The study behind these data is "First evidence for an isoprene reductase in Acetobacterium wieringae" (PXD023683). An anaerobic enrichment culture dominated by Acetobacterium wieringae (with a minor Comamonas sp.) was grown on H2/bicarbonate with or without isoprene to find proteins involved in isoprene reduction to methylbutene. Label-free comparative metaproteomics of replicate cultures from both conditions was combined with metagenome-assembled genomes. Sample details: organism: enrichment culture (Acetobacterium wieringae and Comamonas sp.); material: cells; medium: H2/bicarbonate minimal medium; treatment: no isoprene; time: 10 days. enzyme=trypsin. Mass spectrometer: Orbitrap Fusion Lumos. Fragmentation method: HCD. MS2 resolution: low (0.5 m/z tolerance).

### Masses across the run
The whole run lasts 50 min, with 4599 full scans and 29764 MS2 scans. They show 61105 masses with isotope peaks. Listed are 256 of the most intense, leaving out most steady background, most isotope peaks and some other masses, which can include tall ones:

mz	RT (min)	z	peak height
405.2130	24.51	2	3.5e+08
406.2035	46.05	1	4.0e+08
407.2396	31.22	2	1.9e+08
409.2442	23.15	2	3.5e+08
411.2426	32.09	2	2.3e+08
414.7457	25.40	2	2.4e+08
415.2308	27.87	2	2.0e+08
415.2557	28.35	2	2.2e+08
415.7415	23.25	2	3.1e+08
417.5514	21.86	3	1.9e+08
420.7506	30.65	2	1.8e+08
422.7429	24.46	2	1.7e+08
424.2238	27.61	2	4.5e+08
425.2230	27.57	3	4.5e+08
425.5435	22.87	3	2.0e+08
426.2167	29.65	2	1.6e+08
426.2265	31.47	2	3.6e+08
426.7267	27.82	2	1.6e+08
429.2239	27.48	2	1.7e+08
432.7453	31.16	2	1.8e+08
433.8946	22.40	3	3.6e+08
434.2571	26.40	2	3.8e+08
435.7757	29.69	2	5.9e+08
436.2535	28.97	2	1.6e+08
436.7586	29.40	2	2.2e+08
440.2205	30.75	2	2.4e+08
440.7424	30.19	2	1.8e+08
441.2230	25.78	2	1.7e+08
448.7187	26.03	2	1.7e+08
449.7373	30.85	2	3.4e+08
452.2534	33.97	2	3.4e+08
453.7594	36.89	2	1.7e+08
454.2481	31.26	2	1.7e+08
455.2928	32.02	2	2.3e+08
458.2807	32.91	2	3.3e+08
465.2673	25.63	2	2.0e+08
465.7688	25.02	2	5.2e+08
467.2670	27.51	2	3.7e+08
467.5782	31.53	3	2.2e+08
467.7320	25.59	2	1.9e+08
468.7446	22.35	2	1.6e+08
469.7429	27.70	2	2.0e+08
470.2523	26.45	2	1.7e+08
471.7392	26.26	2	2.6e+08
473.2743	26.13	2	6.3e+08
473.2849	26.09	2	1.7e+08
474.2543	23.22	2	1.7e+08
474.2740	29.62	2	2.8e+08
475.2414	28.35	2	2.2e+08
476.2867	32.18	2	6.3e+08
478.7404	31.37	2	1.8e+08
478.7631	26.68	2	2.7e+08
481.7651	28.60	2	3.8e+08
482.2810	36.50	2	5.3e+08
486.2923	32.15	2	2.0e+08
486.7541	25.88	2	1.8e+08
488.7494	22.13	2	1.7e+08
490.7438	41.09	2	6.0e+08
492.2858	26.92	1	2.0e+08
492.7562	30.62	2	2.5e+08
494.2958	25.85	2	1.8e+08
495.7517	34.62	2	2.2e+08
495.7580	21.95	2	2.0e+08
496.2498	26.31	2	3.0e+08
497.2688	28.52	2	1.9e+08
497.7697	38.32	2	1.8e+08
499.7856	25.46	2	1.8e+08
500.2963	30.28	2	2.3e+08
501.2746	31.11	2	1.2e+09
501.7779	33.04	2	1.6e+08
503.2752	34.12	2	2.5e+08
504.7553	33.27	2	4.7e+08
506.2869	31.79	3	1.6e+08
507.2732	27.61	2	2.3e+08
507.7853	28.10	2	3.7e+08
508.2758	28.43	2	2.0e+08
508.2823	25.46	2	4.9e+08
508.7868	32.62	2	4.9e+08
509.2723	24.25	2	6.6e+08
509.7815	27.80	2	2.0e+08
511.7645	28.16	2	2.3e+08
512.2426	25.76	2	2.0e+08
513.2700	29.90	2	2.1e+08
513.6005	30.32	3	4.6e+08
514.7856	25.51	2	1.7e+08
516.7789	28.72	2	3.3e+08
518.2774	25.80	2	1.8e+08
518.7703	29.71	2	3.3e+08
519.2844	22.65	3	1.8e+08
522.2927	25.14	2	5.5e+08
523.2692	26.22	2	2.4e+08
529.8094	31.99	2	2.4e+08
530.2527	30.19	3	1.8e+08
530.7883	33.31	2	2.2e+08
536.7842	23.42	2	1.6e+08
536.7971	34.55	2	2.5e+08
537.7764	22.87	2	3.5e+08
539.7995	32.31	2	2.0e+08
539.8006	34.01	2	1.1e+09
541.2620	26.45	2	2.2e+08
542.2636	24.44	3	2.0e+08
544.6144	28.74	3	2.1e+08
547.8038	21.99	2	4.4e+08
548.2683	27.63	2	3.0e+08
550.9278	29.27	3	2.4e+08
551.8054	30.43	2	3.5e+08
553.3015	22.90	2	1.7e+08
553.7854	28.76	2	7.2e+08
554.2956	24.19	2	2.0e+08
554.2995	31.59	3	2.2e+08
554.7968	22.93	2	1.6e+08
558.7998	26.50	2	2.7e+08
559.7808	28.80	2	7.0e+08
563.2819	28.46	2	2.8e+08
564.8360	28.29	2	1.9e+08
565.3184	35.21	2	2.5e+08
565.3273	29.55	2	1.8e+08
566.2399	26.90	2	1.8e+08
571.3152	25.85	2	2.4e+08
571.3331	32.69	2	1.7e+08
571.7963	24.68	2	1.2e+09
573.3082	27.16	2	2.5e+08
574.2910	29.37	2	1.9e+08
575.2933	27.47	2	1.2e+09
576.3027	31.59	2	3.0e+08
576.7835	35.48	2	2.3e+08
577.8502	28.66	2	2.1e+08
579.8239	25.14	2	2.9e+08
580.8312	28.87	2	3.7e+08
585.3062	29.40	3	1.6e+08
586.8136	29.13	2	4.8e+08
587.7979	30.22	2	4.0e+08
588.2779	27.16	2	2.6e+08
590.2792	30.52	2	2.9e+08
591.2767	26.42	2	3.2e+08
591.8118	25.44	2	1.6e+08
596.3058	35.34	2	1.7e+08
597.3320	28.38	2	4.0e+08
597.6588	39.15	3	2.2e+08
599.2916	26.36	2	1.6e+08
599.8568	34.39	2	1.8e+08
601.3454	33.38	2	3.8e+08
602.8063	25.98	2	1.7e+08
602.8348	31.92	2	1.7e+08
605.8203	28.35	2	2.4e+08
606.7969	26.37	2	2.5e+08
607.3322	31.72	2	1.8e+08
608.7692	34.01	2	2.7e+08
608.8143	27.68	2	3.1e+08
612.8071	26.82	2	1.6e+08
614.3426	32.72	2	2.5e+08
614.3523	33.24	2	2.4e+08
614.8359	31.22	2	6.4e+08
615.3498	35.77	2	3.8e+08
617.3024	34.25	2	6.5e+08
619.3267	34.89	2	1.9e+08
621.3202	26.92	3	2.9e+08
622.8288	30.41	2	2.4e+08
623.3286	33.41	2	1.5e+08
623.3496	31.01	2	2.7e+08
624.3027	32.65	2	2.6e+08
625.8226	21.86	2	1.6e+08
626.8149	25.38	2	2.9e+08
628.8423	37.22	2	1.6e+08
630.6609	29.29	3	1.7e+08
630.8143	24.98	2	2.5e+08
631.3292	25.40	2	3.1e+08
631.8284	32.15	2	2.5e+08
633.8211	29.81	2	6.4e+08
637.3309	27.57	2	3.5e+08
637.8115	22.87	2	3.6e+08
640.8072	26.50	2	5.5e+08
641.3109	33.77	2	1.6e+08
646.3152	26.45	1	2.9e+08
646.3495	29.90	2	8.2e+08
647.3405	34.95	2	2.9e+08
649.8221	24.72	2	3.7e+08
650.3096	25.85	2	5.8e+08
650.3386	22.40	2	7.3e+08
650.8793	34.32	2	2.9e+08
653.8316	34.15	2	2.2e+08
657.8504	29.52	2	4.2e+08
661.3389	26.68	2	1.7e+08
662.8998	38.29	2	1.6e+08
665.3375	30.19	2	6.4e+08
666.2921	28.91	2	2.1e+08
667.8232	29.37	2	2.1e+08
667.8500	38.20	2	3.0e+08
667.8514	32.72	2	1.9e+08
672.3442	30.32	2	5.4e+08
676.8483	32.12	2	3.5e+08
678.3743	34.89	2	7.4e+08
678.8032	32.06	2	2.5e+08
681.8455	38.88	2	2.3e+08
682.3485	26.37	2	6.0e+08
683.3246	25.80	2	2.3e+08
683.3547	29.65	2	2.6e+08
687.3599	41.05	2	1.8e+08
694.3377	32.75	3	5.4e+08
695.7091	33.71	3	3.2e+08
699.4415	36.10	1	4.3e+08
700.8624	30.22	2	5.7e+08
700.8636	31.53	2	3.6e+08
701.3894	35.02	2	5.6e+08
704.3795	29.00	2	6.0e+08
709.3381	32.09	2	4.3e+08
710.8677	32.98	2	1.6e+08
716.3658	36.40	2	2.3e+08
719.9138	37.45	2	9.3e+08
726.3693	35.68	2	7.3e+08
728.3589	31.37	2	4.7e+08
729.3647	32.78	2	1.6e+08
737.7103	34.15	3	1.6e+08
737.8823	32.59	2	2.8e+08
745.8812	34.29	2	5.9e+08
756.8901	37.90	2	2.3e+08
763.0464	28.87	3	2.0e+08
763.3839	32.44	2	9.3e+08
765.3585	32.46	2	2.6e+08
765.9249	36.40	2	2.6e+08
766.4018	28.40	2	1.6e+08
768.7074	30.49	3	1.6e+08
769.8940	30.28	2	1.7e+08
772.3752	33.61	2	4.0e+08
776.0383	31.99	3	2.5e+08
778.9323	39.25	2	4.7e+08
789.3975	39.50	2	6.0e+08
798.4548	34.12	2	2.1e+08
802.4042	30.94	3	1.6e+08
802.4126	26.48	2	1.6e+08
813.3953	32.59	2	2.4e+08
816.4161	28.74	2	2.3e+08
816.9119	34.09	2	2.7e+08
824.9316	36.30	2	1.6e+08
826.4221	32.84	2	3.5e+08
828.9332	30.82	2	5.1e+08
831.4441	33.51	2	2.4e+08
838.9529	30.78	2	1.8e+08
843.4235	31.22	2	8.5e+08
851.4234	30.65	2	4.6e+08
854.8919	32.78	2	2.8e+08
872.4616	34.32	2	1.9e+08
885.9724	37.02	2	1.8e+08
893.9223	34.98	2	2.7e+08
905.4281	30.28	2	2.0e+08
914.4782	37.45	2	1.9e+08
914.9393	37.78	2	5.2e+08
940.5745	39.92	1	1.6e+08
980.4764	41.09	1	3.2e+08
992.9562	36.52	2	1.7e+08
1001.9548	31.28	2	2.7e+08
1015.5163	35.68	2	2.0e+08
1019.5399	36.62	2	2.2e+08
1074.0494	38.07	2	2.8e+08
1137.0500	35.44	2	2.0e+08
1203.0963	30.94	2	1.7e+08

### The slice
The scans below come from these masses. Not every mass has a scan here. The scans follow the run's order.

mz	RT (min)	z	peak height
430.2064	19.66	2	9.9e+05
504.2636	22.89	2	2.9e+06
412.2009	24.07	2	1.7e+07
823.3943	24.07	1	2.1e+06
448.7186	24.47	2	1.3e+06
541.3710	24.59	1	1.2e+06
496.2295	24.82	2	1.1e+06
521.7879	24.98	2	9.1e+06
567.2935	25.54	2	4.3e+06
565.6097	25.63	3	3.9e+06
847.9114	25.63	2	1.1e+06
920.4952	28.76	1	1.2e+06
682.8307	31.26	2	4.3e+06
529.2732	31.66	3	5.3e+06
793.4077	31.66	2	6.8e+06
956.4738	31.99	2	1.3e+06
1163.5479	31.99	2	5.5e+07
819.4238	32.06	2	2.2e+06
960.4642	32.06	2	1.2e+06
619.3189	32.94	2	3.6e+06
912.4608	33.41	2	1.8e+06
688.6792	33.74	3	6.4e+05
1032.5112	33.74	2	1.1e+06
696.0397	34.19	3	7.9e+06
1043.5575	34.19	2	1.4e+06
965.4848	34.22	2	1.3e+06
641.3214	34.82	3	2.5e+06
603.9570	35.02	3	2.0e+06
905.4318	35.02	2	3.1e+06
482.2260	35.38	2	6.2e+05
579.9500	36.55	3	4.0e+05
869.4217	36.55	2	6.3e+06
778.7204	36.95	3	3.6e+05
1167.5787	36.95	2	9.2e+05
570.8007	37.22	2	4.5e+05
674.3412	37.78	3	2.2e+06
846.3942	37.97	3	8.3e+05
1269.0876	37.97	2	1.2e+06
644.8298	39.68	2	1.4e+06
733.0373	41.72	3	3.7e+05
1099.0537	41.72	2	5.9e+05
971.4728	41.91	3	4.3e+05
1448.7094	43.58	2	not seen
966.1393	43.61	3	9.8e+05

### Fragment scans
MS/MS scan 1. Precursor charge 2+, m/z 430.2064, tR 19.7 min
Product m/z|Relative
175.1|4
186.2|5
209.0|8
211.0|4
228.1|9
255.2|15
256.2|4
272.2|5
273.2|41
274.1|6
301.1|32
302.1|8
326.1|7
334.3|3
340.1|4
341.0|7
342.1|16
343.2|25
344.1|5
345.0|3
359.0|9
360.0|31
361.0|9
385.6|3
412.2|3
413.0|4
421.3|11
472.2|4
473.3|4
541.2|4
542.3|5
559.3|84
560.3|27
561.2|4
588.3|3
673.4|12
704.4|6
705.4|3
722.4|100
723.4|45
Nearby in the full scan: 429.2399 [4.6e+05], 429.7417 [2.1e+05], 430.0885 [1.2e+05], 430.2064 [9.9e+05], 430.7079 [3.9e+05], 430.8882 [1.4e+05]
Possible sequences:
* HYSEAPR | confident
Assignments: 175.1 -> y1, 255.2 -> y2-NH3, 272.2 -> y2, 273.2 -> a2, 301.1 -> b2, 326.1 -> y3-NH3, 343.2 -> y3, 421.3 -> parent-H2O++, 472.2 -> y4, 541.2 -> y5-H2O, 542.3 -> y5-NH3, 559.3 -> y5, 560.3 -> y5 M+1, 588.3 -> b5, 704.4 -> y6-H2O, 722.4 -> y6, 723.4 -> y6 M+1

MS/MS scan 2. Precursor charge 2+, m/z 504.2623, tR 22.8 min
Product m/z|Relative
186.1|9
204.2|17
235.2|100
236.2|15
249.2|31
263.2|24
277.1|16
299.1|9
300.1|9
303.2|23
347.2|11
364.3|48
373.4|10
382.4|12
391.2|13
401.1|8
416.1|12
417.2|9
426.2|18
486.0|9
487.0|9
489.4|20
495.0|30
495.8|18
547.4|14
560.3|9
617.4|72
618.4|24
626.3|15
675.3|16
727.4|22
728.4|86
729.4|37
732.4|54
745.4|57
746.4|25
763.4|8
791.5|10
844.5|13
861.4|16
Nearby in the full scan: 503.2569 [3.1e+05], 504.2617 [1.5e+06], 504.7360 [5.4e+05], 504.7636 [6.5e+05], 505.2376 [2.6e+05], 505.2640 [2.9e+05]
Possible sequences:
* YVQGAGEVGK | confident
Assignments: 186.1 -> y2-H2O, 204.2 -> y2, 235.2 -> a2, 263.2 -> b2, 303.2 -> y3, 373.4 -> y8++, 391.2 -> b3, 489.4 -> y5, 495.0 -> parent-H2O++, 560.3 -> y6, 617.4 -> y7, 618.4 -> y7 M+1, 727.4 -> y8-H2O, 728.4 -> y8-NH3, 729.4 -> y8-NH3 M+1, 745.4 -> y8, 746.4 -> y8 M+1, 844.5 -> y9, 861.4 -> b9

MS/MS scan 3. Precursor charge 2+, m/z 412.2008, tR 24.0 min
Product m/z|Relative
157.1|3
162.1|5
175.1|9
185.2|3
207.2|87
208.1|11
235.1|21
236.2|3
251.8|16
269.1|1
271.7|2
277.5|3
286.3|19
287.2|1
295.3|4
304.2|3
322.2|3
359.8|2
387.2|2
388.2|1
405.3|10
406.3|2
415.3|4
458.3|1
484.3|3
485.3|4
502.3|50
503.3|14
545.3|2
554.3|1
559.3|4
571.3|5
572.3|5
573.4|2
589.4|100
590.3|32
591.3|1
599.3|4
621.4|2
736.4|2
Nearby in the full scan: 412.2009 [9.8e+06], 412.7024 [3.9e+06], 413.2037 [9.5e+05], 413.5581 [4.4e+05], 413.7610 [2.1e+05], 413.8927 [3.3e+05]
Possible sequences:
* SFSPTER | confident
Assignments: 157.1 -> y1-H2O, 175.1 -> y1, 207.2 -> a2, 235.1 -> b2, 251.8 -> y4++, 286.3 -> y5-H2O++ or y2-H2O, 295.3 -> y5++, 322.2 -> b3, 405.3 -> y3, 406.3 -> y3 M+1, 484.3 -> y4-H2O, 485.3 -> y4-NH3, 502.3 -> y4, 503.3 -> y4 M+1, 571.3 -> y5-H2O, 572.3 -> y5-NH3, 573.4 -> y5-NH3 M+1, 589.4 -> y5, 590.3 -> y5 M+1, 736.4 -> y6

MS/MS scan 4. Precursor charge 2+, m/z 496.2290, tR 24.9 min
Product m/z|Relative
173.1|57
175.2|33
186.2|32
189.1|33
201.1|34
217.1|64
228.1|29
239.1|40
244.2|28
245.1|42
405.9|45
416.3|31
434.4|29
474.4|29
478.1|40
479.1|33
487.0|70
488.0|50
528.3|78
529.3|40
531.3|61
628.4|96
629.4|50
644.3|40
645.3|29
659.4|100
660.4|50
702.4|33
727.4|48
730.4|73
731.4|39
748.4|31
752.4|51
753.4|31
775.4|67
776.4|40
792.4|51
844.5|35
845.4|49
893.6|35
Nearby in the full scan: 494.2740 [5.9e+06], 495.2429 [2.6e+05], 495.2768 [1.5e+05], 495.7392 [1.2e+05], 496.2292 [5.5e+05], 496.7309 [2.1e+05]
Possible sequences:
* SEMIDSGPR | probable
Assignments: 175.2 -> y1, 189.1 -> a2, 217.1 -> b2, 416.3 -> y4, 487.0 -> parent-H2O++, 531.3 -> y5, 644.3 -> y6, 775.4 -> y7, 776.4 -> y7 M+1

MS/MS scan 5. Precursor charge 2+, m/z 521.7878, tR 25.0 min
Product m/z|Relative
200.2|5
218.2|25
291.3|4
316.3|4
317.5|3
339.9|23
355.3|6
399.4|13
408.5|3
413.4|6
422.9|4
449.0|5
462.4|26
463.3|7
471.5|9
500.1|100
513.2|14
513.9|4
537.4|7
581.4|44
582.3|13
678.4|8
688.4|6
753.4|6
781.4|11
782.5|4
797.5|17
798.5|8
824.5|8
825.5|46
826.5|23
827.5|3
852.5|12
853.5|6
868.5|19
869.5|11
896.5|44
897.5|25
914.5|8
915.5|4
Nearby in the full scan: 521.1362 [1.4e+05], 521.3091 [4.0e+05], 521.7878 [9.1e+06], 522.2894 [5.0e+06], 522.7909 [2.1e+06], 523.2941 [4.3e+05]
Possible sequences:
* TPRPEPFAK | confident
Assignments: 200.2 -> y2-H2O, 218.2 -> y2, 339.9 -> b6++, 355.3 -> b3, 422.9 -> y7++, 462.4 -> y4, 463.3 -> y4 M+1, 471.5 -> y8++, 513.2 -> parent-H2O++, 581.4 -> b5, 582.3 -> b5 M+1, 678.4 -> b6, 688.4 -> y6, 797.5 -> a7, 825.5 -> b7, 826.5 -> b7 M+1, 868.5 -> a8, 896.5 -> b8, 897.5 -> b8 M+1

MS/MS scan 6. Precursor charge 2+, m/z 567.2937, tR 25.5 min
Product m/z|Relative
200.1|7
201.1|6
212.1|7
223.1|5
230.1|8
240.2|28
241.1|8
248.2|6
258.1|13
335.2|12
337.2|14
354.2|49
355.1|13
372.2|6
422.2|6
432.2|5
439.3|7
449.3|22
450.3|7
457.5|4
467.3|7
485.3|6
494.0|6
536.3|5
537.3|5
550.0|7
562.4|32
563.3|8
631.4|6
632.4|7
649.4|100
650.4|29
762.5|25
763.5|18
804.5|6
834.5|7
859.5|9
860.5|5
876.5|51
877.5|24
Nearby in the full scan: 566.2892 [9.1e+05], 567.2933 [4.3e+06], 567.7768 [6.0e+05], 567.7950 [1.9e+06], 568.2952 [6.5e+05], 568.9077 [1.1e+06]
Possible sequences:
* EQNLSLNSTK | confident
Assignments: 240.2 -> b2-H2O, 248.2 -> y2, 258.1 -> b2, 335.2 -> y3, 354.2 -> b3-H2O, 372.2 -> b3, 432.2 -> y4-NH3, 449.3 -> y4, 450.3 -> y4 M+1, 467.3 -> b4-H2O, 485.3 -> b4, 562.4 -> y5, 563.3 -> y5 M+1, 631.4 -> y6-H2O, 632.4 -> y6-NH3, 649.4 -> y6, 650.4 -> y6 M+1, 762.5 -> y7, 859.5 -> y8-NH3, 860.5 -> y8-NH3 M+1, 876.5 -> y8, 877.5 -> y8 M+1

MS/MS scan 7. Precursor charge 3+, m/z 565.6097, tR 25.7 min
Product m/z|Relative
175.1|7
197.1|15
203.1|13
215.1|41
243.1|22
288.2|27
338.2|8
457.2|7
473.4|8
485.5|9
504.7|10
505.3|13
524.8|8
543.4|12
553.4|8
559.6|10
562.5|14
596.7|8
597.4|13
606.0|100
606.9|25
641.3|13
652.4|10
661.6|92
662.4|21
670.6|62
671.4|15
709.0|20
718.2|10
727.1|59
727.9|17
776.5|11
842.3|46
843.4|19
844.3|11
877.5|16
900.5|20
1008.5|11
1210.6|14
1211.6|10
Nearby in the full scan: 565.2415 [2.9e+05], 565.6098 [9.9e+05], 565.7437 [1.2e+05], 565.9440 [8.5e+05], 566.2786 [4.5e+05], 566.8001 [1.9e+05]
Possible sequences:
* EILESDMTDEEKKK | confident
Assignments: 215.1 -> a2, 243.1 -> b2, 338.2 -> b3-H2O, 457.2 -> a4, 504.7 -> y8++, 553.4 -> y9-H2O++, 562.5 -> y9++, 596.7 -> y10-H2O++, 606.0 -> y10++, 661.6 -> y5, 662.4 -> y5 M+1, 670.6 -> y11++, 727.1 -> y12++, 776.5 -> y6, 877.5 -> y7, 1008.5 -> y8, 1210.6 -> y10, 1211.6 -> y10 M+1

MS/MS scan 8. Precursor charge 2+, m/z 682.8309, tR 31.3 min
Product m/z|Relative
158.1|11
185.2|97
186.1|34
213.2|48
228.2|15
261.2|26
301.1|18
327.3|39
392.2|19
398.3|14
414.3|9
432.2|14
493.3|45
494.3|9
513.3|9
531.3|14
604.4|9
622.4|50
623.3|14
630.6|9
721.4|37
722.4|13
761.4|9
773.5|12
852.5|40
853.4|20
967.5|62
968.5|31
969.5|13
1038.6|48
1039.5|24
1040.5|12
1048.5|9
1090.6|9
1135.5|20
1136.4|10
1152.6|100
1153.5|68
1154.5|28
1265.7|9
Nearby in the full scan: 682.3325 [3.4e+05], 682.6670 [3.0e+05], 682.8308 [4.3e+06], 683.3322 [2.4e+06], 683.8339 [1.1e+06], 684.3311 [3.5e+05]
Possible sequences:
* VLNADMVETMNK | confident
Assignments: 185.2 -> a2, 213.2 -> b2, 261.2 -> y2, 327.3 -> b3, 392.2 -> y3, 398.3 -> b4, 493.3 -> y4, 494.3 -> y4 M+1, 513.3 -> b5, 604.4 -> y5-H2O, 622.4 -> y5, 623.3 -> y5 M+1, 721.4 -> y6, 722.4 -> y6 M+1, 852.5 -> y7, 853.4 -> y7 M+1, 967.5 -> y8, 968.5 -> y8 M+1, 1038.6 -> y9, 1039.5 -> y9 M+1, 1135.5 -> y10-NH3, 1136.4 -> y10-NH3 M+1, 1152.6 -> y10, 1153.5 -> y10 M+1, 1265.7 -> y11

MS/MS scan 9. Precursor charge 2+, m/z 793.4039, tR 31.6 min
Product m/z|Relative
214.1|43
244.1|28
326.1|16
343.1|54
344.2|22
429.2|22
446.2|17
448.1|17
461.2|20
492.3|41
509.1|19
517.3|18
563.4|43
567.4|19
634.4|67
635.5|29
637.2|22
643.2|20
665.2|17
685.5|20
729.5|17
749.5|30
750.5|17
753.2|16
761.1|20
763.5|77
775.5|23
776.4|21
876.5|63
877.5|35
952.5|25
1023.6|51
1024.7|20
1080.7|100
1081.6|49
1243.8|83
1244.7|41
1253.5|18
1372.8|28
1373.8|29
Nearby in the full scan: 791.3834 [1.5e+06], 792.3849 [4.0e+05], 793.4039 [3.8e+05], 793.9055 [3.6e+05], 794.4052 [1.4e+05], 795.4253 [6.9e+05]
Possible sequences:
* VNEYGFIEAPYRK | confident
Assignments: 214.1 -> b2, 326.1 -> b3-NH3, 343.1 -> b3, 563.4 -> y4, 634.4 -> y5, 635.5 -> y5 M+1, 763.5 -> y6, 876.5 -> y7, 877.5 -> y7 M+1, 952.5 -> b8, 1023.6 -> y8, 1024.7 -> y8 M+1, 1080.7 -> y9, 1081.6 -> y9 M+1, 1243.8 -> y10, 1244.7 -> y10 M+1, 1372.8 -> y11, 1373.8 -> y11 M+1

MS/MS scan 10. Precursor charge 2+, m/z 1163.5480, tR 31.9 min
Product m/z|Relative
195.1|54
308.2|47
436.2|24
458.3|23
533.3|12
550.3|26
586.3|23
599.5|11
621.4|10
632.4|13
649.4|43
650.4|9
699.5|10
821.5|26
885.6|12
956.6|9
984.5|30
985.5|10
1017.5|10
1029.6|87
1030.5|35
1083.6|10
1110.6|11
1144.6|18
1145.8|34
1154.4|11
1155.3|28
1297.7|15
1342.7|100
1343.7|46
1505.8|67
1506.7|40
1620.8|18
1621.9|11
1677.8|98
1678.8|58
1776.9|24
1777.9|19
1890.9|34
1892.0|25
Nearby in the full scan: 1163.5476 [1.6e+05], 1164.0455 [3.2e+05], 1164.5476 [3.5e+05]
Possible sequences:
* GHIQNVGDYPTDGSWIQGPER | confident
Assignments: 195.1 -> b2, 308.2 -> b3, 436.2 -> b4, 458.3 -> y4, 533.3 -> b5-NH3, 550.3 -> b5, 586.3 -> y5, 621.4 -> a6, 632.4 -> b6-NH3, 649.4 -> b6, 650.4 -> b6 M+1, 699.5 -> y6, 821.5 -> b8, 885.6 -> y7, 956.6 -> a9, 984.5 -> b9, 985.5 -> b9 M+1, 1029.6 -> y9, 1030.5 -> y9 M+1, 1144.6 -> y10, 1154.4 -> parent-H2O++, 1297.7 -> b12, 1342.7 -> y12, 1343.7 -> y12 M+1, 1505.8 -> y13, 1506.7 -> y13 M+1, 1620.8 -> y14, 1621.9 -> y14 M+1, 1677.8 -> y15, 1678.8 -> y15 M+1, 1776.9 -> y16, 1777.9 -> y16 M+1, 1890.9 -> y17, 1892.0 -> y17 M+1

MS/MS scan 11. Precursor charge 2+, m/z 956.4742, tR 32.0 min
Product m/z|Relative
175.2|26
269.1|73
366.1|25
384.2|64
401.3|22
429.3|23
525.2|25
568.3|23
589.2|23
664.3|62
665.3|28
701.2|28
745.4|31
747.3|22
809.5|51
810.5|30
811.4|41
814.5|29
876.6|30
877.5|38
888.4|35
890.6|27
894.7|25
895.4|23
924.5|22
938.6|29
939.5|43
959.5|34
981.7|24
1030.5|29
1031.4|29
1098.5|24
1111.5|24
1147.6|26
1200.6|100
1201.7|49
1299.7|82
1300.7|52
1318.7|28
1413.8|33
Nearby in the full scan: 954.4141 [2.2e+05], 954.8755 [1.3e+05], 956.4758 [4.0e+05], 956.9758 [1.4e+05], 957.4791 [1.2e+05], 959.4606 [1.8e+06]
Possible sequences:
* GAQN[+0.9840]GAIVGLAAGEEATPER | likely
Assignments: 175.2 -> y1, 384.2 -> y3-NH3, 401.3 -> y3, 429.3 -> b5, 814.5 -> y7-NH3, 888.4 -> y8, 959.5 -> y9, 1030.5 -> y10, 1200.6 -> y12, 1201.7 -> y12 M+1, 1299.7 -> y13, 1300.7 -> y13 M+1

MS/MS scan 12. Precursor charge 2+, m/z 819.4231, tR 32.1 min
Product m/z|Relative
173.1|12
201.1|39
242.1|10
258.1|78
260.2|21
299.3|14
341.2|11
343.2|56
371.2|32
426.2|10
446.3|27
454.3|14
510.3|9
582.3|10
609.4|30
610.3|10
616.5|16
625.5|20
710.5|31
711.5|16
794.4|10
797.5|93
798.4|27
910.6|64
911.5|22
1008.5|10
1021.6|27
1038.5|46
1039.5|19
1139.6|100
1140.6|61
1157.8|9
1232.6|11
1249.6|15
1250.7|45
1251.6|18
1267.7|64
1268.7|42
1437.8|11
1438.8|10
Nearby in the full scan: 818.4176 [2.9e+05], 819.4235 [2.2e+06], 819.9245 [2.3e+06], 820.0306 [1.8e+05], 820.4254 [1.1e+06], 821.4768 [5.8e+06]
Possible sequences:
* AEGIQTQISTYGEIK | confident
Assignments: 173.1 -> a2, 201.1 -> b2, 258.1 -> b3, 260.2 -> y2, 343.2 -> a4, 371.2 -> b4, 446.3 -> y4, 582.3 -> b6-H2O, 609.4 -> y5, 610.3 -> y5 M+1, 625.5 -> y11-H2O++, 710.5 -> y6, 711.5 -> y6 M+1, 797.5 -> y7, 798.4 -> y7 M+1, 910.6 -> y8, 911.5 -> y8 M+1, 1021.6 -> y9-NH3, 1038.5 -> y9, 1039.5 -> y9 M+1, 1139.6 -> y10, 1140.6 -> y10 M+1, 1232.6 -> b12-NH3, 1249.6 -> b12, 1250.7 -> y11-NH3, 1251.6 -> y11-NH3 M+1, 1267.7 -> y11, 1268.7 -> y11 M+1, 1437.8 -> y13, 1438.8 -> y13 M+1

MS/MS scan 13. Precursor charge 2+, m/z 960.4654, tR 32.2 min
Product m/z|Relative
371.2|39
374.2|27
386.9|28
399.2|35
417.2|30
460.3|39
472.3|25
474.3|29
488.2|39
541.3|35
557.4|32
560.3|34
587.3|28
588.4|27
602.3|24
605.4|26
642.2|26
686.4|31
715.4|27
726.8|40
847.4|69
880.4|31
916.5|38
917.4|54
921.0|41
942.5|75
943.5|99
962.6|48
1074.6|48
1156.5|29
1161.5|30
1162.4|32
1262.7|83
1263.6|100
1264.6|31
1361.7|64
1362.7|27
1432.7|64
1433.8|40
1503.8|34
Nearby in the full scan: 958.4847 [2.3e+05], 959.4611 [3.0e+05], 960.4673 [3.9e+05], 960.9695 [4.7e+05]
Possible sequences:
* TDSLAAVTSNDEANALTAR | probable
Assignments: 399.2 -> b4-H2O, 417.2 -> b4, 460.3 -> y4, 488.2 -> b5, 541.3 -> b6-H2O, 942.5 -> b10-H2O, 943.5 -> b10-NH3 or y9-NH3, 1074.6 -> y10, 1161.5 -> y11, 1262.7 -> y12, 1361.7 -> y13, 1362.7 -> y13 M+1, 1432.7 -> y14, 1433.8 -> y14 M+1, 1503.8 -> y15

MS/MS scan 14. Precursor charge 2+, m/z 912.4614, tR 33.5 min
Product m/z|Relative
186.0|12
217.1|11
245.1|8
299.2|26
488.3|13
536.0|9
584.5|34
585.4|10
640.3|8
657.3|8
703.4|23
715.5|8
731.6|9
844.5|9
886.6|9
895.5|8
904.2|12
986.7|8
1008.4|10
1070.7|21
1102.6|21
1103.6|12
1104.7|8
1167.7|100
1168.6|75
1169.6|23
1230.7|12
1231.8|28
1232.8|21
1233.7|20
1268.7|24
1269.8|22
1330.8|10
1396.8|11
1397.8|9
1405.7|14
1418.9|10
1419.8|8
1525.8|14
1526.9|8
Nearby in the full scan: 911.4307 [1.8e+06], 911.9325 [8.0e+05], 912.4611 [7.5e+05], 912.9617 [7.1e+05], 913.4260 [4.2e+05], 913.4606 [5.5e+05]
Possible sequences:
* NALEQTPPELGADIAER | confident
Assignments: 186.0 -> b2, 299.2 -> b3, 488.3 -> y4, 536.0 -> y10++, 584.5 -> y11++, 640.3 -> b6-NH3, 731.6 -> y7, 844.5 -> y8, 1070.7 -> y10, 1167.7 -> y11, 1168.6 -> y11 M+1, 1268.7 -> y12, 1269.8 -> y12 M+1, 1396.8 -> y13, 1397.8 -> y13 M+1, 1525.8 -> y14, 1526.9 -> y14 M+1

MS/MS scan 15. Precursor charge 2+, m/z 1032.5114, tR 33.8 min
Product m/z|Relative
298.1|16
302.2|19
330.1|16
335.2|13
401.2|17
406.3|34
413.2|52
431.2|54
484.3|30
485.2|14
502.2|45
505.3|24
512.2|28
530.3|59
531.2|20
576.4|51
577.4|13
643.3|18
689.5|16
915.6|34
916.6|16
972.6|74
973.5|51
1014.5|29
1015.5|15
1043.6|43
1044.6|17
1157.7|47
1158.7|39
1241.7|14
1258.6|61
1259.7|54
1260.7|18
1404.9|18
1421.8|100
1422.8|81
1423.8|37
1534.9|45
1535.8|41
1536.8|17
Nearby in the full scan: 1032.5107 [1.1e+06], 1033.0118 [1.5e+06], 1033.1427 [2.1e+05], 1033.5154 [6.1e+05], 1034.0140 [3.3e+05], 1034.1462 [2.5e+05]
Possible sequences:
* EADDVIYTNAGPEIAVASTK | confident
Assignments: 298.1 -> b3-H2O, 335.2 -> y3, 406.3 -> y4, 413.2 -> b4-H2O, 431.2 -> b4, 502.2 -> a5, 505.3 -> y5, 512.2 -> b5-H2O, 530.3 -> b5, 531.2 -> b5 M+1, 576.4 -> y6, 577.4 -> y6 M+1, 643.3 -> b6, 689.5 -> y7, 915.6 -> y9, 916.6 -> y9 M+1, 972.6 -> y10, 973.5 -> y10 M+1, 1043.6 -> y11, 1044.6 -> y11 M+1, 1157.7 -> y12, 1158.7 -> y12 M+1, 1241.7 -> y13-NH3, 1258.6 -> y13, 1259.7 -> y13 M+1, 1421.8 -> y14, 1422.8 -> y14 M+1, 1534.9 -> y15, 1535.8 -> y15 M+1

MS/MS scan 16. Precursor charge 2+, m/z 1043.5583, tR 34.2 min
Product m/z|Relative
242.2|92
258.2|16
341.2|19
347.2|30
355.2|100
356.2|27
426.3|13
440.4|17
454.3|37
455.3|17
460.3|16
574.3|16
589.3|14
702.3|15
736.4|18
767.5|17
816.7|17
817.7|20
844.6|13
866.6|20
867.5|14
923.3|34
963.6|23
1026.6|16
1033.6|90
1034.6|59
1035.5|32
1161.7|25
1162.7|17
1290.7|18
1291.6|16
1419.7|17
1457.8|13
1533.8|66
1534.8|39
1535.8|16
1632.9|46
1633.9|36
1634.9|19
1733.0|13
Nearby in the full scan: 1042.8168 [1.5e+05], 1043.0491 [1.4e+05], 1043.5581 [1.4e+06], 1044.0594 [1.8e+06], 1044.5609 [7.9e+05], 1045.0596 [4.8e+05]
Possible sequences:
* IQLVVNEEKPEAFEIAEK | confident
Assignments: 242.2 -> b2, 258.2 -> y2-H2O, 347.2 -> y3, 355.2 -> b3, 356.2 -> b3 M+1, 426.3 -> a4, 454.3 -> b4, 460.3 -> y4, 589.3 -> y5, 736.4 -> y6, 767.5 -> y13++, 866.6 -> y15++, 923.3 -> y16++, 1033.6 -> y9, 1161.7 -> y10, 1162.7 -> y10 M+1, 1290.7 -> y11, 1291.6 -> y11 M+1, 1419.7 -> y12, 1533.8 -> y13, 1534.8 -> y13 M+1, 1632.9 -> y14, 1633.9 -> y14 M+1

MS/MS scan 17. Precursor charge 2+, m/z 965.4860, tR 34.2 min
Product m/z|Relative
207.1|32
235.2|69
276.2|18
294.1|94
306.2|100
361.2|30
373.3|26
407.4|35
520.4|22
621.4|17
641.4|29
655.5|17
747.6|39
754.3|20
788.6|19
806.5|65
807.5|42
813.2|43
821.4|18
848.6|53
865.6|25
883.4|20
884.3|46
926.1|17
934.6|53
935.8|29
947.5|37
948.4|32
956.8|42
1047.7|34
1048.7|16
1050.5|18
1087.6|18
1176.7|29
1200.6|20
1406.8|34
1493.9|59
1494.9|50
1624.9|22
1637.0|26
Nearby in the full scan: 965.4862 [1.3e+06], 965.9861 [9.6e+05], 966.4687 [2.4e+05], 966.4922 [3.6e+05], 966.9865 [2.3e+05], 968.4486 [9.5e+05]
Possible sequences:
* YAAMSDDELKGQTLIFK | confident
Assignments: 207.1 -> a2, 235.2 -> b2, 276.2 -> y2-H2O, 294.1 -> y2, 306.2 -> b3, 407.4 -> y3, 520.4 -> y4, 621.4 -> y5, 655.5 -> b12++, 747.6 -> y13++, 754.3 -> b7, 806.5 -> y7, 807.5 -> y7 M+1, 813.2 -> y14++, 848.6 -> y15++, 883.4 -> b8, 884.3 -> y16++, 934.6 -> y8, 956.8 -> parent-H2O++, 1047.7 -> y9, 1048.7 -> y9 M+1, 1176.7 -> y10, 1406.8 -> y12, 1493.9 -> y13, 1494.9 -> y13 M+1, 1624.9 -> y14, 1637.0 -> b15

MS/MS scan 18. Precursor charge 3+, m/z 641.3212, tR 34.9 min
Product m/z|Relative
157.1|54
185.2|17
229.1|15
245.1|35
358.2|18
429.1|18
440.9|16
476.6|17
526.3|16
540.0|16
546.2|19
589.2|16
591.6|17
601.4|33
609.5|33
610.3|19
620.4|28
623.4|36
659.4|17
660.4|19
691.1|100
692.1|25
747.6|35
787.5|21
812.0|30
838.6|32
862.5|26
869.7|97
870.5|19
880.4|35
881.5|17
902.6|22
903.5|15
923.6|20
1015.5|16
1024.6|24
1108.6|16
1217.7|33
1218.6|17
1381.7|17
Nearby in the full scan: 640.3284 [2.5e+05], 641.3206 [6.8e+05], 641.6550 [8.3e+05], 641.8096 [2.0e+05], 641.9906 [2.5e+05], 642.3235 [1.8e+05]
Possible sequences:
* AIDEIYSDLDKINQER | confident
Assignments: 185.2 -> b2, 546.2 -> y4, 609.5 -> y10++, 623.4 -> b11-H2O++, 659.4 -> y5, 691.1 -> y11++, 747.6 -> y12++, 787.5 -> y6, 812.0 -> y13++, 869.7 -> y14++, 902.6 -> y7, 903.5 -> y7 M+1, 1015.5 -> y8, 1217.7 -> y10, 1218.6 -> y10 M+1

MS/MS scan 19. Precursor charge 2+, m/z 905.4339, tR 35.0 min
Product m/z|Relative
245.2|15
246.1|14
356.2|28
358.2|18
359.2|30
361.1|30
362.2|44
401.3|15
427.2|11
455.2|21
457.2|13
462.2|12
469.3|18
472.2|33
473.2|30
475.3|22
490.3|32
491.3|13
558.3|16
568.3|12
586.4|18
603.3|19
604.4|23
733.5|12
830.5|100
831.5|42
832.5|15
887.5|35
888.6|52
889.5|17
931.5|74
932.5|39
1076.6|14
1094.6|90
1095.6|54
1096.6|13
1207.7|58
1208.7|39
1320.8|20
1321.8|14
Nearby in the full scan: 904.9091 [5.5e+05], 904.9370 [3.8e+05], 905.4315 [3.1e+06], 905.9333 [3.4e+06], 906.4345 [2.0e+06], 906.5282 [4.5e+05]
Possible sequences:
* MNDELLYTPEEISQK | confident
Assignments: 246.1 -> b2, 361.1 -> b3, 362.2 -> y3, 457.2 -> y4-H2O or y8-H2O++, 462.2 -> a4, 472.2 -> b4-H2O, 475.3 -> y4, 490.3 -> b4, 491.3 -> b4 M+1, 586.4 -> y5-H2O or b5-NH3, 603.3 -> b5, 604.4 -> y5, 733.5 -> y6, 830.5 -> y7, 831.5 -> y7 M+1, 931.5 -> y8, 932.5 -> y8 M+1, 1076.6 -> y9-H2O, 1094.6 -> y9, 1095.6 -> y9 M+1, 1207.7 -> y10, 1208.7 -> y10 M+1, 1320.8 -> y11, 1321.8 -> y11 M+1

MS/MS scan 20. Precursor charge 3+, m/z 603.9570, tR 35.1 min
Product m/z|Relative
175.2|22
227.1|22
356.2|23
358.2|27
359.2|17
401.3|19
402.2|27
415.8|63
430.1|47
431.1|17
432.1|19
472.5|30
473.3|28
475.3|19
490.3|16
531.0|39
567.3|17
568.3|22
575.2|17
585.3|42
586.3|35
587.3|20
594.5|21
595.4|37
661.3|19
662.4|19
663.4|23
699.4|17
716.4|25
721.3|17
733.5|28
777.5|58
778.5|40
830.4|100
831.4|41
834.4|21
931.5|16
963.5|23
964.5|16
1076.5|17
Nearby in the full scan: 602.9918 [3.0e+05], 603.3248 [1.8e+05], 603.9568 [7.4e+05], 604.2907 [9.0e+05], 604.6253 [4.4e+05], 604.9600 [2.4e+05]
The same neutral mass as scan 19, in a different charge state and at about the same time. Shared peaks include that scan's b4, y4, y6, y7 and y8.
Possible sequences:
* MNDELLYTPEEISQK | probable
Assignments: 415.8 -> y7++, 475.3 -> y4, 490.3 -> b4, 585.3 -> b5-H2O, 661.3 -> y11++, 699.4 -> b6-NH3, 733.5 -> y6, 830.4 -> y7, 831.4 -> y7 M+1, 931.5 -> y8

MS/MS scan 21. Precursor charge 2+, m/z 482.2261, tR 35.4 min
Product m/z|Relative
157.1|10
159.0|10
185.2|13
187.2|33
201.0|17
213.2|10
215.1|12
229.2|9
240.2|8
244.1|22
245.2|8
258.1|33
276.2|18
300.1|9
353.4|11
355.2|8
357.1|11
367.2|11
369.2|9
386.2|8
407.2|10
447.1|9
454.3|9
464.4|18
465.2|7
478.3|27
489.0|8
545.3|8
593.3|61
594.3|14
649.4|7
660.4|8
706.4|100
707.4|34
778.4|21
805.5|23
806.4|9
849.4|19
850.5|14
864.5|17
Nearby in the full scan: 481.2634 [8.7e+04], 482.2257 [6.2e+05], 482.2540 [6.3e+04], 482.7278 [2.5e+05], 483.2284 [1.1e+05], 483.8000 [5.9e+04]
Possible sequences:
* [+43.0058]-DVLDAMEK | likely
Assignments: 159.0 -> b1, 240.2 -> b2-H2O, 258.1 -> b2, 276.2 -> y2, 407.2 -> y3, 478.3 -> y4, 593.3 -> y5, 594.3 -> y5 M+1, 660.4 -> a6, 706.4 -> y6, 707.4 -> y6 M+1, 805.5 -> y7, 806.4 -> y7 M+1

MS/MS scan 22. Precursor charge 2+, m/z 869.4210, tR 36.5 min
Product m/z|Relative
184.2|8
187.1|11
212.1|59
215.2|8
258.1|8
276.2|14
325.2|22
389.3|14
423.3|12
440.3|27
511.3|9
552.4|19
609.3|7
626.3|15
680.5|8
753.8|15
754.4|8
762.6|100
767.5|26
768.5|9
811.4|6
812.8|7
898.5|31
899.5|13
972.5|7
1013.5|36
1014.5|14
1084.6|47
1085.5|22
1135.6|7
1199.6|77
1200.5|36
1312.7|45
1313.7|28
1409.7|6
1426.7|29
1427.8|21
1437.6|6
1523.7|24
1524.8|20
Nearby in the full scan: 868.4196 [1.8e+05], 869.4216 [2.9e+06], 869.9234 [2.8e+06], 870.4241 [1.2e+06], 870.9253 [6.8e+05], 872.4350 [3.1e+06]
Possible sequences:
* LTPNLDADMSQYLEK | confident
Assignments: 187.1 -> a2, 215.2 -> b2, 258.1 -> y2-H2O, 276.2 -> y2, 389.3 -> y3, 511.3 -> a5, 552.4 -> y4, 626.3 -> a6, 680.5 -> y5, 762.6 -> y13++, 767.5 -> y6, 768.5 -> y6 M+1, 812.8 -> y14++, 898.5 -> y7, 899.5 -> y7 M+1, 1013.5 -> y8, 1014.5 -> y8 M+1, 1084.6 -> y9, 1085.5 -> y9 M+1, 1199.6 -> y10, 1200.5 -> y10 M+1, 1312.7 -> y11, 1313.7 -> y11 M+1, 1409.7 -> y12-NH3, 1426.7 -> y12, 1427.8 -> y12 M+1, 1523.7 -> y13, 1524.8 -> y13 M+1

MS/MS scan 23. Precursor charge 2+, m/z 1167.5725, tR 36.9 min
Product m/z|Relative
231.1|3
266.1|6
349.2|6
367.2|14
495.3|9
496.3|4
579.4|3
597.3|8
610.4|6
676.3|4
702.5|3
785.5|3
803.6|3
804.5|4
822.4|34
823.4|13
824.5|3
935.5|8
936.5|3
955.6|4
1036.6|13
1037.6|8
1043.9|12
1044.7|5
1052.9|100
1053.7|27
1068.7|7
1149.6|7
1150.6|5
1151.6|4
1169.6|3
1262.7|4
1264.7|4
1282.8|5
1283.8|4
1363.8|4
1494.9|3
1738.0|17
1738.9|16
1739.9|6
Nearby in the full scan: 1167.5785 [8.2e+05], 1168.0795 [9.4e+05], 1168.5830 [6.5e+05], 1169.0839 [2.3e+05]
Possible sequences:
* TEPPATPNYTLITLPDDGYQK | probable
Assignments: 231.1 -> b2, 495.3 -> y4, 496.3 -> b5, 579.4 -> b6-H2O, 597.3 -> b6, 610.4 -> y5, 676.3 -> b7-H2O, 804.5 -> y7-H2O, 822.4 -> y7, 823.4 -> y7 M+1, 935.5 -> y8, 936.5 -> y8 M+1, 955.6 -> y17++, 1036.6 -> y9, 1037.6 -> y9 M+1, 1043.9 -> y19-H2O++, 1044.7 -> a10, 1052.9 -> y19++, 1149.6 -> y10, 1150.6 -> y10 M+1, 1262.7 -> y11, 1363.8 -> y12, 1494.9 -> b14-H2O, 1738.0 -> y15, 1738.9 -> y15 M+1

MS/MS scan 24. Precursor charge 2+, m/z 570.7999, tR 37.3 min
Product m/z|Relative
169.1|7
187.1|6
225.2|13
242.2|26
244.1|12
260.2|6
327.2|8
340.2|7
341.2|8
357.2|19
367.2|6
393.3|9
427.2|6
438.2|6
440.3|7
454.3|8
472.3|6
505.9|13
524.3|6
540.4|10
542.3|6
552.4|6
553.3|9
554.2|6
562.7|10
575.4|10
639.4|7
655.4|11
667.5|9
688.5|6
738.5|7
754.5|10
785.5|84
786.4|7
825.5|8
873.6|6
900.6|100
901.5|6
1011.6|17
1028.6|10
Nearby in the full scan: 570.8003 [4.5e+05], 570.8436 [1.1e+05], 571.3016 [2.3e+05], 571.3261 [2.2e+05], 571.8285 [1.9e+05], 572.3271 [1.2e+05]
Possible sequences:
* EGESAFFIIK | probable
Assignments: 169.1 -> b2-H2O, 187.1 -> b2, 242.2 -> y2-H2O, 260.2 -> y2, 562.7 -> parent-NH3++, 667.5 -> y5, 738.5 -> y6, 825.5 -> y7, 1011.6 -> y9

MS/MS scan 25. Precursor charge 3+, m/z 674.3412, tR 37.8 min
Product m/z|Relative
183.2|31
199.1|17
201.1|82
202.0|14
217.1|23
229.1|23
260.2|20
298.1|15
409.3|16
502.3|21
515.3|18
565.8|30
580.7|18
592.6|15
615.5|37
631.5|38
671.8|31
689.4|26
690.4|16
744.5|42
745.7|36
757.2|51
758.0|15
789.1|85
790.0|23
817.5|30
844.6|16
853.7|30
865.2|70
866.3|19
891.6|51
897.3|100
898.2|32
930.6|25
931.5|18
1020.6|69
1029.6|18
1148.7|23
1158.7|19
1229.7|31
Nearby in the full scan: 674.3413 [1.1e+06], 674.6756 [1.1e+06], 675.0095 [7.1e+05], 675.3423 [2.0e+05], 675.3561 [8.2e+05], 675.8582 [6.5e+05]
Possible sequences:
* EVSESM[+15.9949]LAEVLKDANELK | confident
Assignments: 201.1 -> a2, 229.1 -> b2, 260.2 -> y2, 298.1 -> b3-H2O, 409.3 -> y7++, 515.3 -> y9++, 615.5 -> y11++, 631.5 -> y17+++, 671.8 -> y12++, 689.4 -> y6, 789.1 -> y14++, 817.5 -> y7, 844.6 -> y15-H2O++, 853.7 -> y15++, 897.3 -> y16++, 930.6 -> y8, 931.5 -> y8 M+1, 1029.6 -> y9, 1158.7 -> y10, 1229.7 -> y11

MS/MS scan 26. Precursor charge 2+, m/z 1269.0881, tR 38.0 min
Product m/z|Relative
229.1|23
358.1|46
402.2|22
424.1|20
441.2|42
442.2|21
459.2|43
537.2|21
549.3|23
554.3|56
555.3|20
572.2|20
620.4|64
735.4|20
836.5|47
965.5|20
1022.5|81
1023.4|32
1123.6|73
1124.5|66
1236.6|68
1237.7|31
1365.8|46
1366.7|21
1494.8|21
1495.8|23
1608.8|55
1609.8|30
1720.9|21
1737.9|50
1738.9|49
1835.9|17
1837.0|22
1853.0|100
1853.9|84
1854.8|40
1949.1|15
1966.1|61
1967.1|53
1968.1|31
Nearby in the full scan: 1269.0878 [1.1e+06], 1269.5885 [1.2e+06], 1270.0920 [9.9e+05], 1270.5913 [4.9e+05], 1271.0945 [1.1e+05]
Possible sequences:
* NNETLLDENEELTGETDAFLNR | confident
Assignments: 229.1 -> b2, 358.1 -> b3, 402.2 -> y3, 441.2 -> b4-H2O, 459.2 -> b4, 549.3 -> y4, 554.3 -> b5-H2O, 572.2 -> b5, 620.4 -> y5, 735.4 -> y6, 836.5 -> y7, 965.5 -> y8, 1022.5 -> y9, 1023.4 -> y9 M+1, 1123.6 -> y10, 1236.6 -> y11, 1237.7 -> y11 M+1, 1365.8 -> y12, 1366.7 -> y12 M+1, 1494.8 -> y13, 1495.8 -> y13 M+1, 1608.8 -> y14, 1609.8 -> y14 M+1, 1720.9 -> y15-NH3, 1737.9 -> y15, 1738.9 -> y15 M+1, 1835.9 -> y16-NH3, 1837.0 -> y16-NH3 M+1, 1853.0 -> y16, 1853.9 -> y16 M+1, 1966.1 -> y17, 1967.1 -> y17 M+1

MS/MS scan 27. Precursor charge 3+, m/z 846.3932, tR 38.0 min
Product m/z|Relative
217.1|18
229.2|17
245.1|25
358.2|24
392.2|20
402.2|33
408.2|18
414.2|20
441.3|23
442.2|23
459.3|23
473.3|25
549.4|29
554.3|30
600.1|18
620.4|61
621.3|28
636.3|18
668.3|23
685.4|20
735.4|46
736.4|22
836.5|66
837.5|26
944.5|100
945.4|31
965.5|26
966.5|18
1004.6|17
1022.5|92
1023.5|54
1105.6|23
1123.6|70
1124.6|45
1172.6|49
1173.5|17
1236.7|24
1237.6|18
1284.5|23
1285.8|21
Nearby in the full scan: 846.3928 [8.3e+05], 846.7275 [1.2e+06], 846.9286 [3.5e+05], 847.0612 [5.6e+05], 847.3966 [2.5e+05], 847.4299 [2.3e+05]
Same neutral mass as scan 26, in a different charge state and at about the same time. Shared peaks include that scan's y4, y5, y6, y7, y8, y9, y10 and y11.
Possible sequences:
* NNETLLDENEELTGETDAFLNR | confident
Assignments: 229.2 -> b2, 358.2 -> b3, 402.2 -> y3, 441.3 -> b4-H2O, 442.2 -> b4-NH3, 459.3 -> b4, 549.4 -> y4, 554.3 -> b5-H2O, 620.4 -> y5, 621.3 -> y5 M+1, 668.3 -> b6-NH3, 685.4 -> b6, 735.4 -> y6, 736.4 -> y6 M+1, 836.5 -> y7, 837.5 -> y7 M+1, 965.5 -> y8, 966.5 -> y8 M+1, 1004.6 -> y9-H2O, 1022.5 -> y9, 1023.5 -> y9 M+1, 1105.6 -> y10-H2O, 1123.6 -> y10, 1124.6 -> y10 M+1, 1172.6 -> b10, 1173.5 -> b10 M+1, 1236.7 -> y11, 1237.6 -> y11 M+1, 1284.5 -> b11-NH3

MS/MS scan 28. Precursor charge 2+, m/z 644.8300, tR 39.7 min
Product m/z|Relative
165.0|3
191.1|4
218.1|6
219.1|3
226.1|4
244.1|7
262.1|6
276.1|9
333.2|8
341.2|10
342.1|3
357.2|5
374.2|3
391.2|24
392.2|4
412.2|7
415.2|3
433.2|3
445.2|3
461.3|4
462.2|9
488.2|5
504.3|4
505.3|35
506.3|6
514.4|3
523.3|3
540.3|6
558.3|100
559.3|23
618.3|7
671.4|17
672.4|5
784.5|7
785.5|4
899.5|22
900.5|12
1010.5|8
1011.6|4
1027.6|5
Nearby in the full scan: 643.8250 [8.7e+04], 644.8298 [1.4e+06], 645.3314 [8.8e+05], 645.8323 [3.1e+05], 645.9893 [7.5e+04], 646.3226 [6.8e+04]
Possible sequences:
* [+43.0058]-AFQDLIPQDAK | likely
Assignments: 218.1 -> y2, 244.1 -> b2-H2O, 262.1 -> b2, 333.2 -> y3, 461.3 -> y4, 488.2 -> b4-NH3, 505.3 -> b4, 506.3 -> b4 M+1, 514.4 -> y9++, 540.3 -> y5-H2O, 558.3 -> y5, 559.3 -> y5 M+1, 618.3 -> b5, 671.4 -> y6, 672.4 -> y6 M+1, 784.5 -> y7, 785.5 -> y7 M+1, 899.5 -> y8, 900.5 -> y8 M+1, 1010.5 -> y9-NH3, 1011.6 -> y9-NH3 M+1, 1027.6 -> y9

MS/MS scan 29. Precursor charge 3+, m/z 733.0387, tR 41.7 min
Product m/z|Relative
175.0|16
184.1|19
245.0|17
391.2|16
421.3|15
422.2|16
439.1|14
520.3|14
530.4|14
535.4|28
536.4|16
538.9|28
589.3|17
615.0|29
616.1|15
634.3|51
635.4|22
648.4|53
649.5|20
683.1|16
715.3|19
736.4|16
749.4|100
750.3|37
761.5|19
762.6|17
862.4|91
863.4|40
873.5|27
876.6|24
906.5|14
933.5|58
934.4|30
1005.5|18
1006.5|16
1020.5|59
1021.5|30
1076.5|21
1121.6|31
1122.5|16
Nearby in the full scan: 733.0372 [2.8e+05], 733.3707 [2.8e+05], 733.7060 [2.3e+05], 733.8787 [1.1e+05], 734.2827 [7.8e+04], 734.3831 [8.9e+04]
Possible sequences:
* NPPILILDEATSALDNESER | confident
Assignments: 175.0 -> y1, 184.1 -> a2, 391.2 -> y3, 422.2 -> b4, 520.3 -> y4, 535.4 -> b5, 538.9 -> b10++, 589.3 -> b11++, 634.3 -> y5, 635.4 -> y5 M+1, 648.4 -> b6, 649.5 -> b6 M+1, 749.4 -> y6, 750.3 -> y6 M+1, 761.5 -> b7, 862.4 -> y7, 863.4 -> y7 M+1, 876.6 -> b8, 933.5 -> y8, 934.4 -> y8 M+1, 1005.5 -> b9, 1020.5 -> y9, 1021.5 -> y9 M+1, 1076.5 -> b10, 1121.6 -> y10, 1122.5 -> y10 M+1

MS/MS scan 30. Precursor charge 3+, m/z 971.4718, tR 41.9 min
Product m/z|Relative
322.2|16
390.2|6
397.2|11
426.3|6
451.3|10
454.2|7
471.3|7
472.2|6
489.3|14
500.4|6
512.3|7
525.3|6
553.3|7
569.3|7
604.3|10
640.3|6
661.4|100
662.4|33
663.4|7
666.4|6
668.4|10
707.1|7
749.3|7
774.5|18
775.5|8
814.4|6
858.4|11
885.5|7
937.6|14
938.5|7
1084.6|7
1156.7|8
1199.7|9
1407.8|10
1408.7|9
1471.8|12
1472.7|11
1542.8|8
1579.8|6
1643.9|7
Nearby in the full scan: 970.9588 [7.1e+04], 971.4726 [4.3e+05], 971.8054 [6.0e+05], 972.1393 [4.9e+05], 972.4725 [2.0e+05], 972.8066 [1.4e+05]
Possible sequences:
* STSNVDPLADGVLTAGTNDM[+15.9949]YLPLEFR | confident
Assignments: 322.2 -> y2, 390.2 -> b4, 451.3 -> y3, 471.3 -> b5-H2O, 489.3 -> b5, 604.3 -> b6, 661.4 -> y5, 662.4 -> y5 M+1, 774.5 -> y6, 775.5 -> y6 M+1, 814.4 -> b8, 885.5 -> b9, 937.6 -> y7, 938.5 -> y7 M+1, 1084.6 -> y8, 1156.7 -> b12, 1199.7 -> y9, 1471.8 -> y12, 1472.7 -> y12 M+1, 1542.8 -> y13, 1643.9 -> y14

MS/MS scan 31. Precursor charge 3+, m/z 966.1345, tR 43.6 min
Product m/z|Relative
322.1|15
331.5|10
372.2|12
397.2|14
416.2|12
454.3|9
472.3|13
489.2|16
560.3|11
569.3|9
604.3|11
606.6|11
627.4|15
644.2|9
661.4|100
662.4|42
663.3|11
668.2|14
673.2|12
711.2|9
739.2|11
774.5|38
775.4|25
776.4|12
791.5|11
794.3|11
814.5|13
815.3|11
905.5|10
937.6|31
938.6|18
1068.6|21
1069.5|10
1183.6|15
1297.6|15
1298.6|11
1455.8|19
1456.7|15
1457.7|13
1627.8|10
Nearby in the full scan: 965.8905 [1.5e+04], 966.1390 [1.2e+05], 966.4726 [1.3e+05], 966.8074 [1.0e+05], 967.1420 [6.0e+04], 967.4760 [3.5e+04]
Compared with scan 30, the neutral mass is about 16.01 Da lighter. The peaks in common include scan 30's b5, b6, y2, y5, y6 and y7. Shifted by that mass: that scan's y8 to 1068.6, y9 to 1183.6, y12 to 1455.8, y14 to 1627.8.
Possible sequences:
* STSNVDPLADGVLTAGTNDMYLPLEFR | probable
Assignments: 322.1 -> y2, 331.5 -> y5++, 372.2 -> b4-H2O, 472.3 -> b5-NH3, 489.2 -> b5, 604.3 -> b6, 661.4 -> y5, 662.4 -> y5 M+1, 774.5 -> y6, 791.5 -> b17-H2O++, 814.5 -> y14++ or b8, 937.6 -> y7, 938.6 -> y7 M+1, 1068.6 -> y8, 1069.5 -> y8 M+1, 1183.6 -> y9, 1297.6 -> y10, 1298.6 -> y10 M+1, 1455.8 -> y12, 1456.7 -> y12 M+1, 1627.8 -> y14

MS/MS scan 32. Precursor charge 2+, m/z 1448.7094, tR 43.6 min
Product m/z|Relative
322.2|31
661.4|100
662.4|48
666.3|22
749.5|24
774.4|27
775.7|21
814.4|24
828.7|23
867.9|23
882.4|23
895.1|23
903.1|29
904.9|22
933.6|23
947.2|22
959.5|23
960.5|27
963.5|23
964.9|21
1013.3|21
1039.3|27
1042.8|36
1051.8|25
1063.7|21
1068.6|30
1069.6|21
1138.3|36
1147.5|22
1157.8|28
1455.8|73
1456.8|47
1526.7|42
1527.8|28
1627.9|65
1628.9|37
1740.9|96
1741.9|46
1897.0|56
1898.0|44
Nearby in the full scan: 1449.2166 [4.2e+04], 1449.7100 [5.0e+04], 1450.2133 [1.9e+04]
Same neutral mass as scan 31, at another charge and at about the same time. The peaks in common include that scan's y2, y5, y6, y8, y12 and y14.
Possible sequences:
* STSNVDPLADGVLTAGTNDMYLPLEFR | probable
Assignments: 322.2 -> y2, 661.4 -> y5, 662.4 -> y5 M+1, 774.4 -> y6, 814.4 -> b8, 1068.6 -> y8, 1069.6 -> y8 M+1, 1138.3 -> y21-H2O++, 1147.5 -> y21++, 1455.8 -> y12, 1456.8 -> y12 M+1, 1526.7 -> y13, 1527.8 -> y13 M+1, 1627.9 -> y14, 1628.9 -> y14 M+1, 1740.9 -> y15, 1741.9 -> y15 M+1, 1897.0 -> y17, 1898.0 -> y17 M+1

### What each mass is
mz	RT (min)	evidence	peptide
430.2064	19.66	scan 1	HYSEAPR
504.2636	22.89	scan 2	YVQGAGEVGK
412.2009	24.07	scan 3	SFSPTER
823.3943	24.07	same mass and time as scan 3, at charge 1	SFSPTER
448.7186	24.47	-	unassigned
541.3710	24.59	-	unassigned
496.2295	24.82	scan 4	SEMIDSGPR
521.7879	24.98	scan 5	TPRPEPFAK
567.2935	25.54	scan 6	EQNLSLNSTK
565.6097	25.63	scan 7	EILESDMTDEEKKK
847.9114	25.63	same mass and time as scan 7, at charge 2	EILESDMTDEEKKK
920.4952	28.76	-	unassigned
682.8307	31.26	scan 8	VLNADMVETMNK
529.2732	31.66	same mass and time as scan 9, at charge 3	VNEYGFIEAPYRK
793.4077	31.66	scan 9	VNEYGFIEAPYRK
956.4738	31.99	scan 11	GAQN[+0.9840]GAIVGLAAGEEATPER (uncertain)
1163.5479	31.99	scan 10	GHIQNVGDYPTDGSWIQGPER
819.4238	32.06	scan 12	AEGIQTQISTYGEIK
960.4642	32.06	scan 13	TDSLAAVTSNDEANALTAR
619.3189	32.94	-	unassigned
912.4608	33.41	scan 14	NALEQTPPELGADIAER
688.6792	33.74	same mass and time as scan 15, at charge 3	EADDVIYTNAGPEIAVASTK
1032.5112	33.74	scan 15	EADDVIYTNAGPEIAVASTK
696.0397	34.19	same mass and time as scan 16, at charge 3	IQLVVNEEKPEAFEIAEK
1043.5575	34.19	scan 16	IQLVVNEEKPEAFEIAEK
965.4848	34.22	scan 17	YAAMSDDELKGQTLIFK
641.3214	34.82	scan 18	AIDEIYSDLDKINQER
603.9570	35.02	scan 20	MNDELLYTPEEISQK
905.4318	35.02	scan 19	MNDELLYTPEEISQK
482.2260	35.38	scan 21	[+43.0058]-DVLDAMEK (uncertain)
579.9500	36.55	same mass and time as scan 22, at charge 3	LTPNLDADMSQYLEK
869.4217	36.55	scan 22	LTPNLDADMSQYLEK
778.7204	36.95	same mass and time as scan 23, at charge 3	TEPPATPNYTLITLPDDGYQK
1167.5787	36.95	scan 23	TEPPATPNYTLITLPDDGYQK
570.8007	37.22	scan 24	EGESAFFIIK
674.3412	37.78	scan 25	EVSESM[+15.9949]LAEVLKDANELK
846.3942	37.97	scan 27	NNETLLDENEELTGETDAFLNR
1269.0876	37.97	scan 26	NNETLLDENEELTGETDAFLNR
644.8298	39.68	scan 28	[+43.0058]-AFQDLIPQDAK (uncertain)
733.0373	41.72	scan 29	NPPILILDEATSALDNESER
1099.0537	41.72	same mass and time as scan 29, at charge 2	NPPILILDEATSALDNESER
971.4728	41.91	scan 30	STSNVDPLADGVLTAGTNDM[+15.9949]YLPLEFR
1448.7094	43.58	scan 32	STSNVDPLADGVLTAGTNDMYLPLEFR
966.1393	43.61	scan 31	STSNVDPLADGVLTAGTNDMYLPLEFR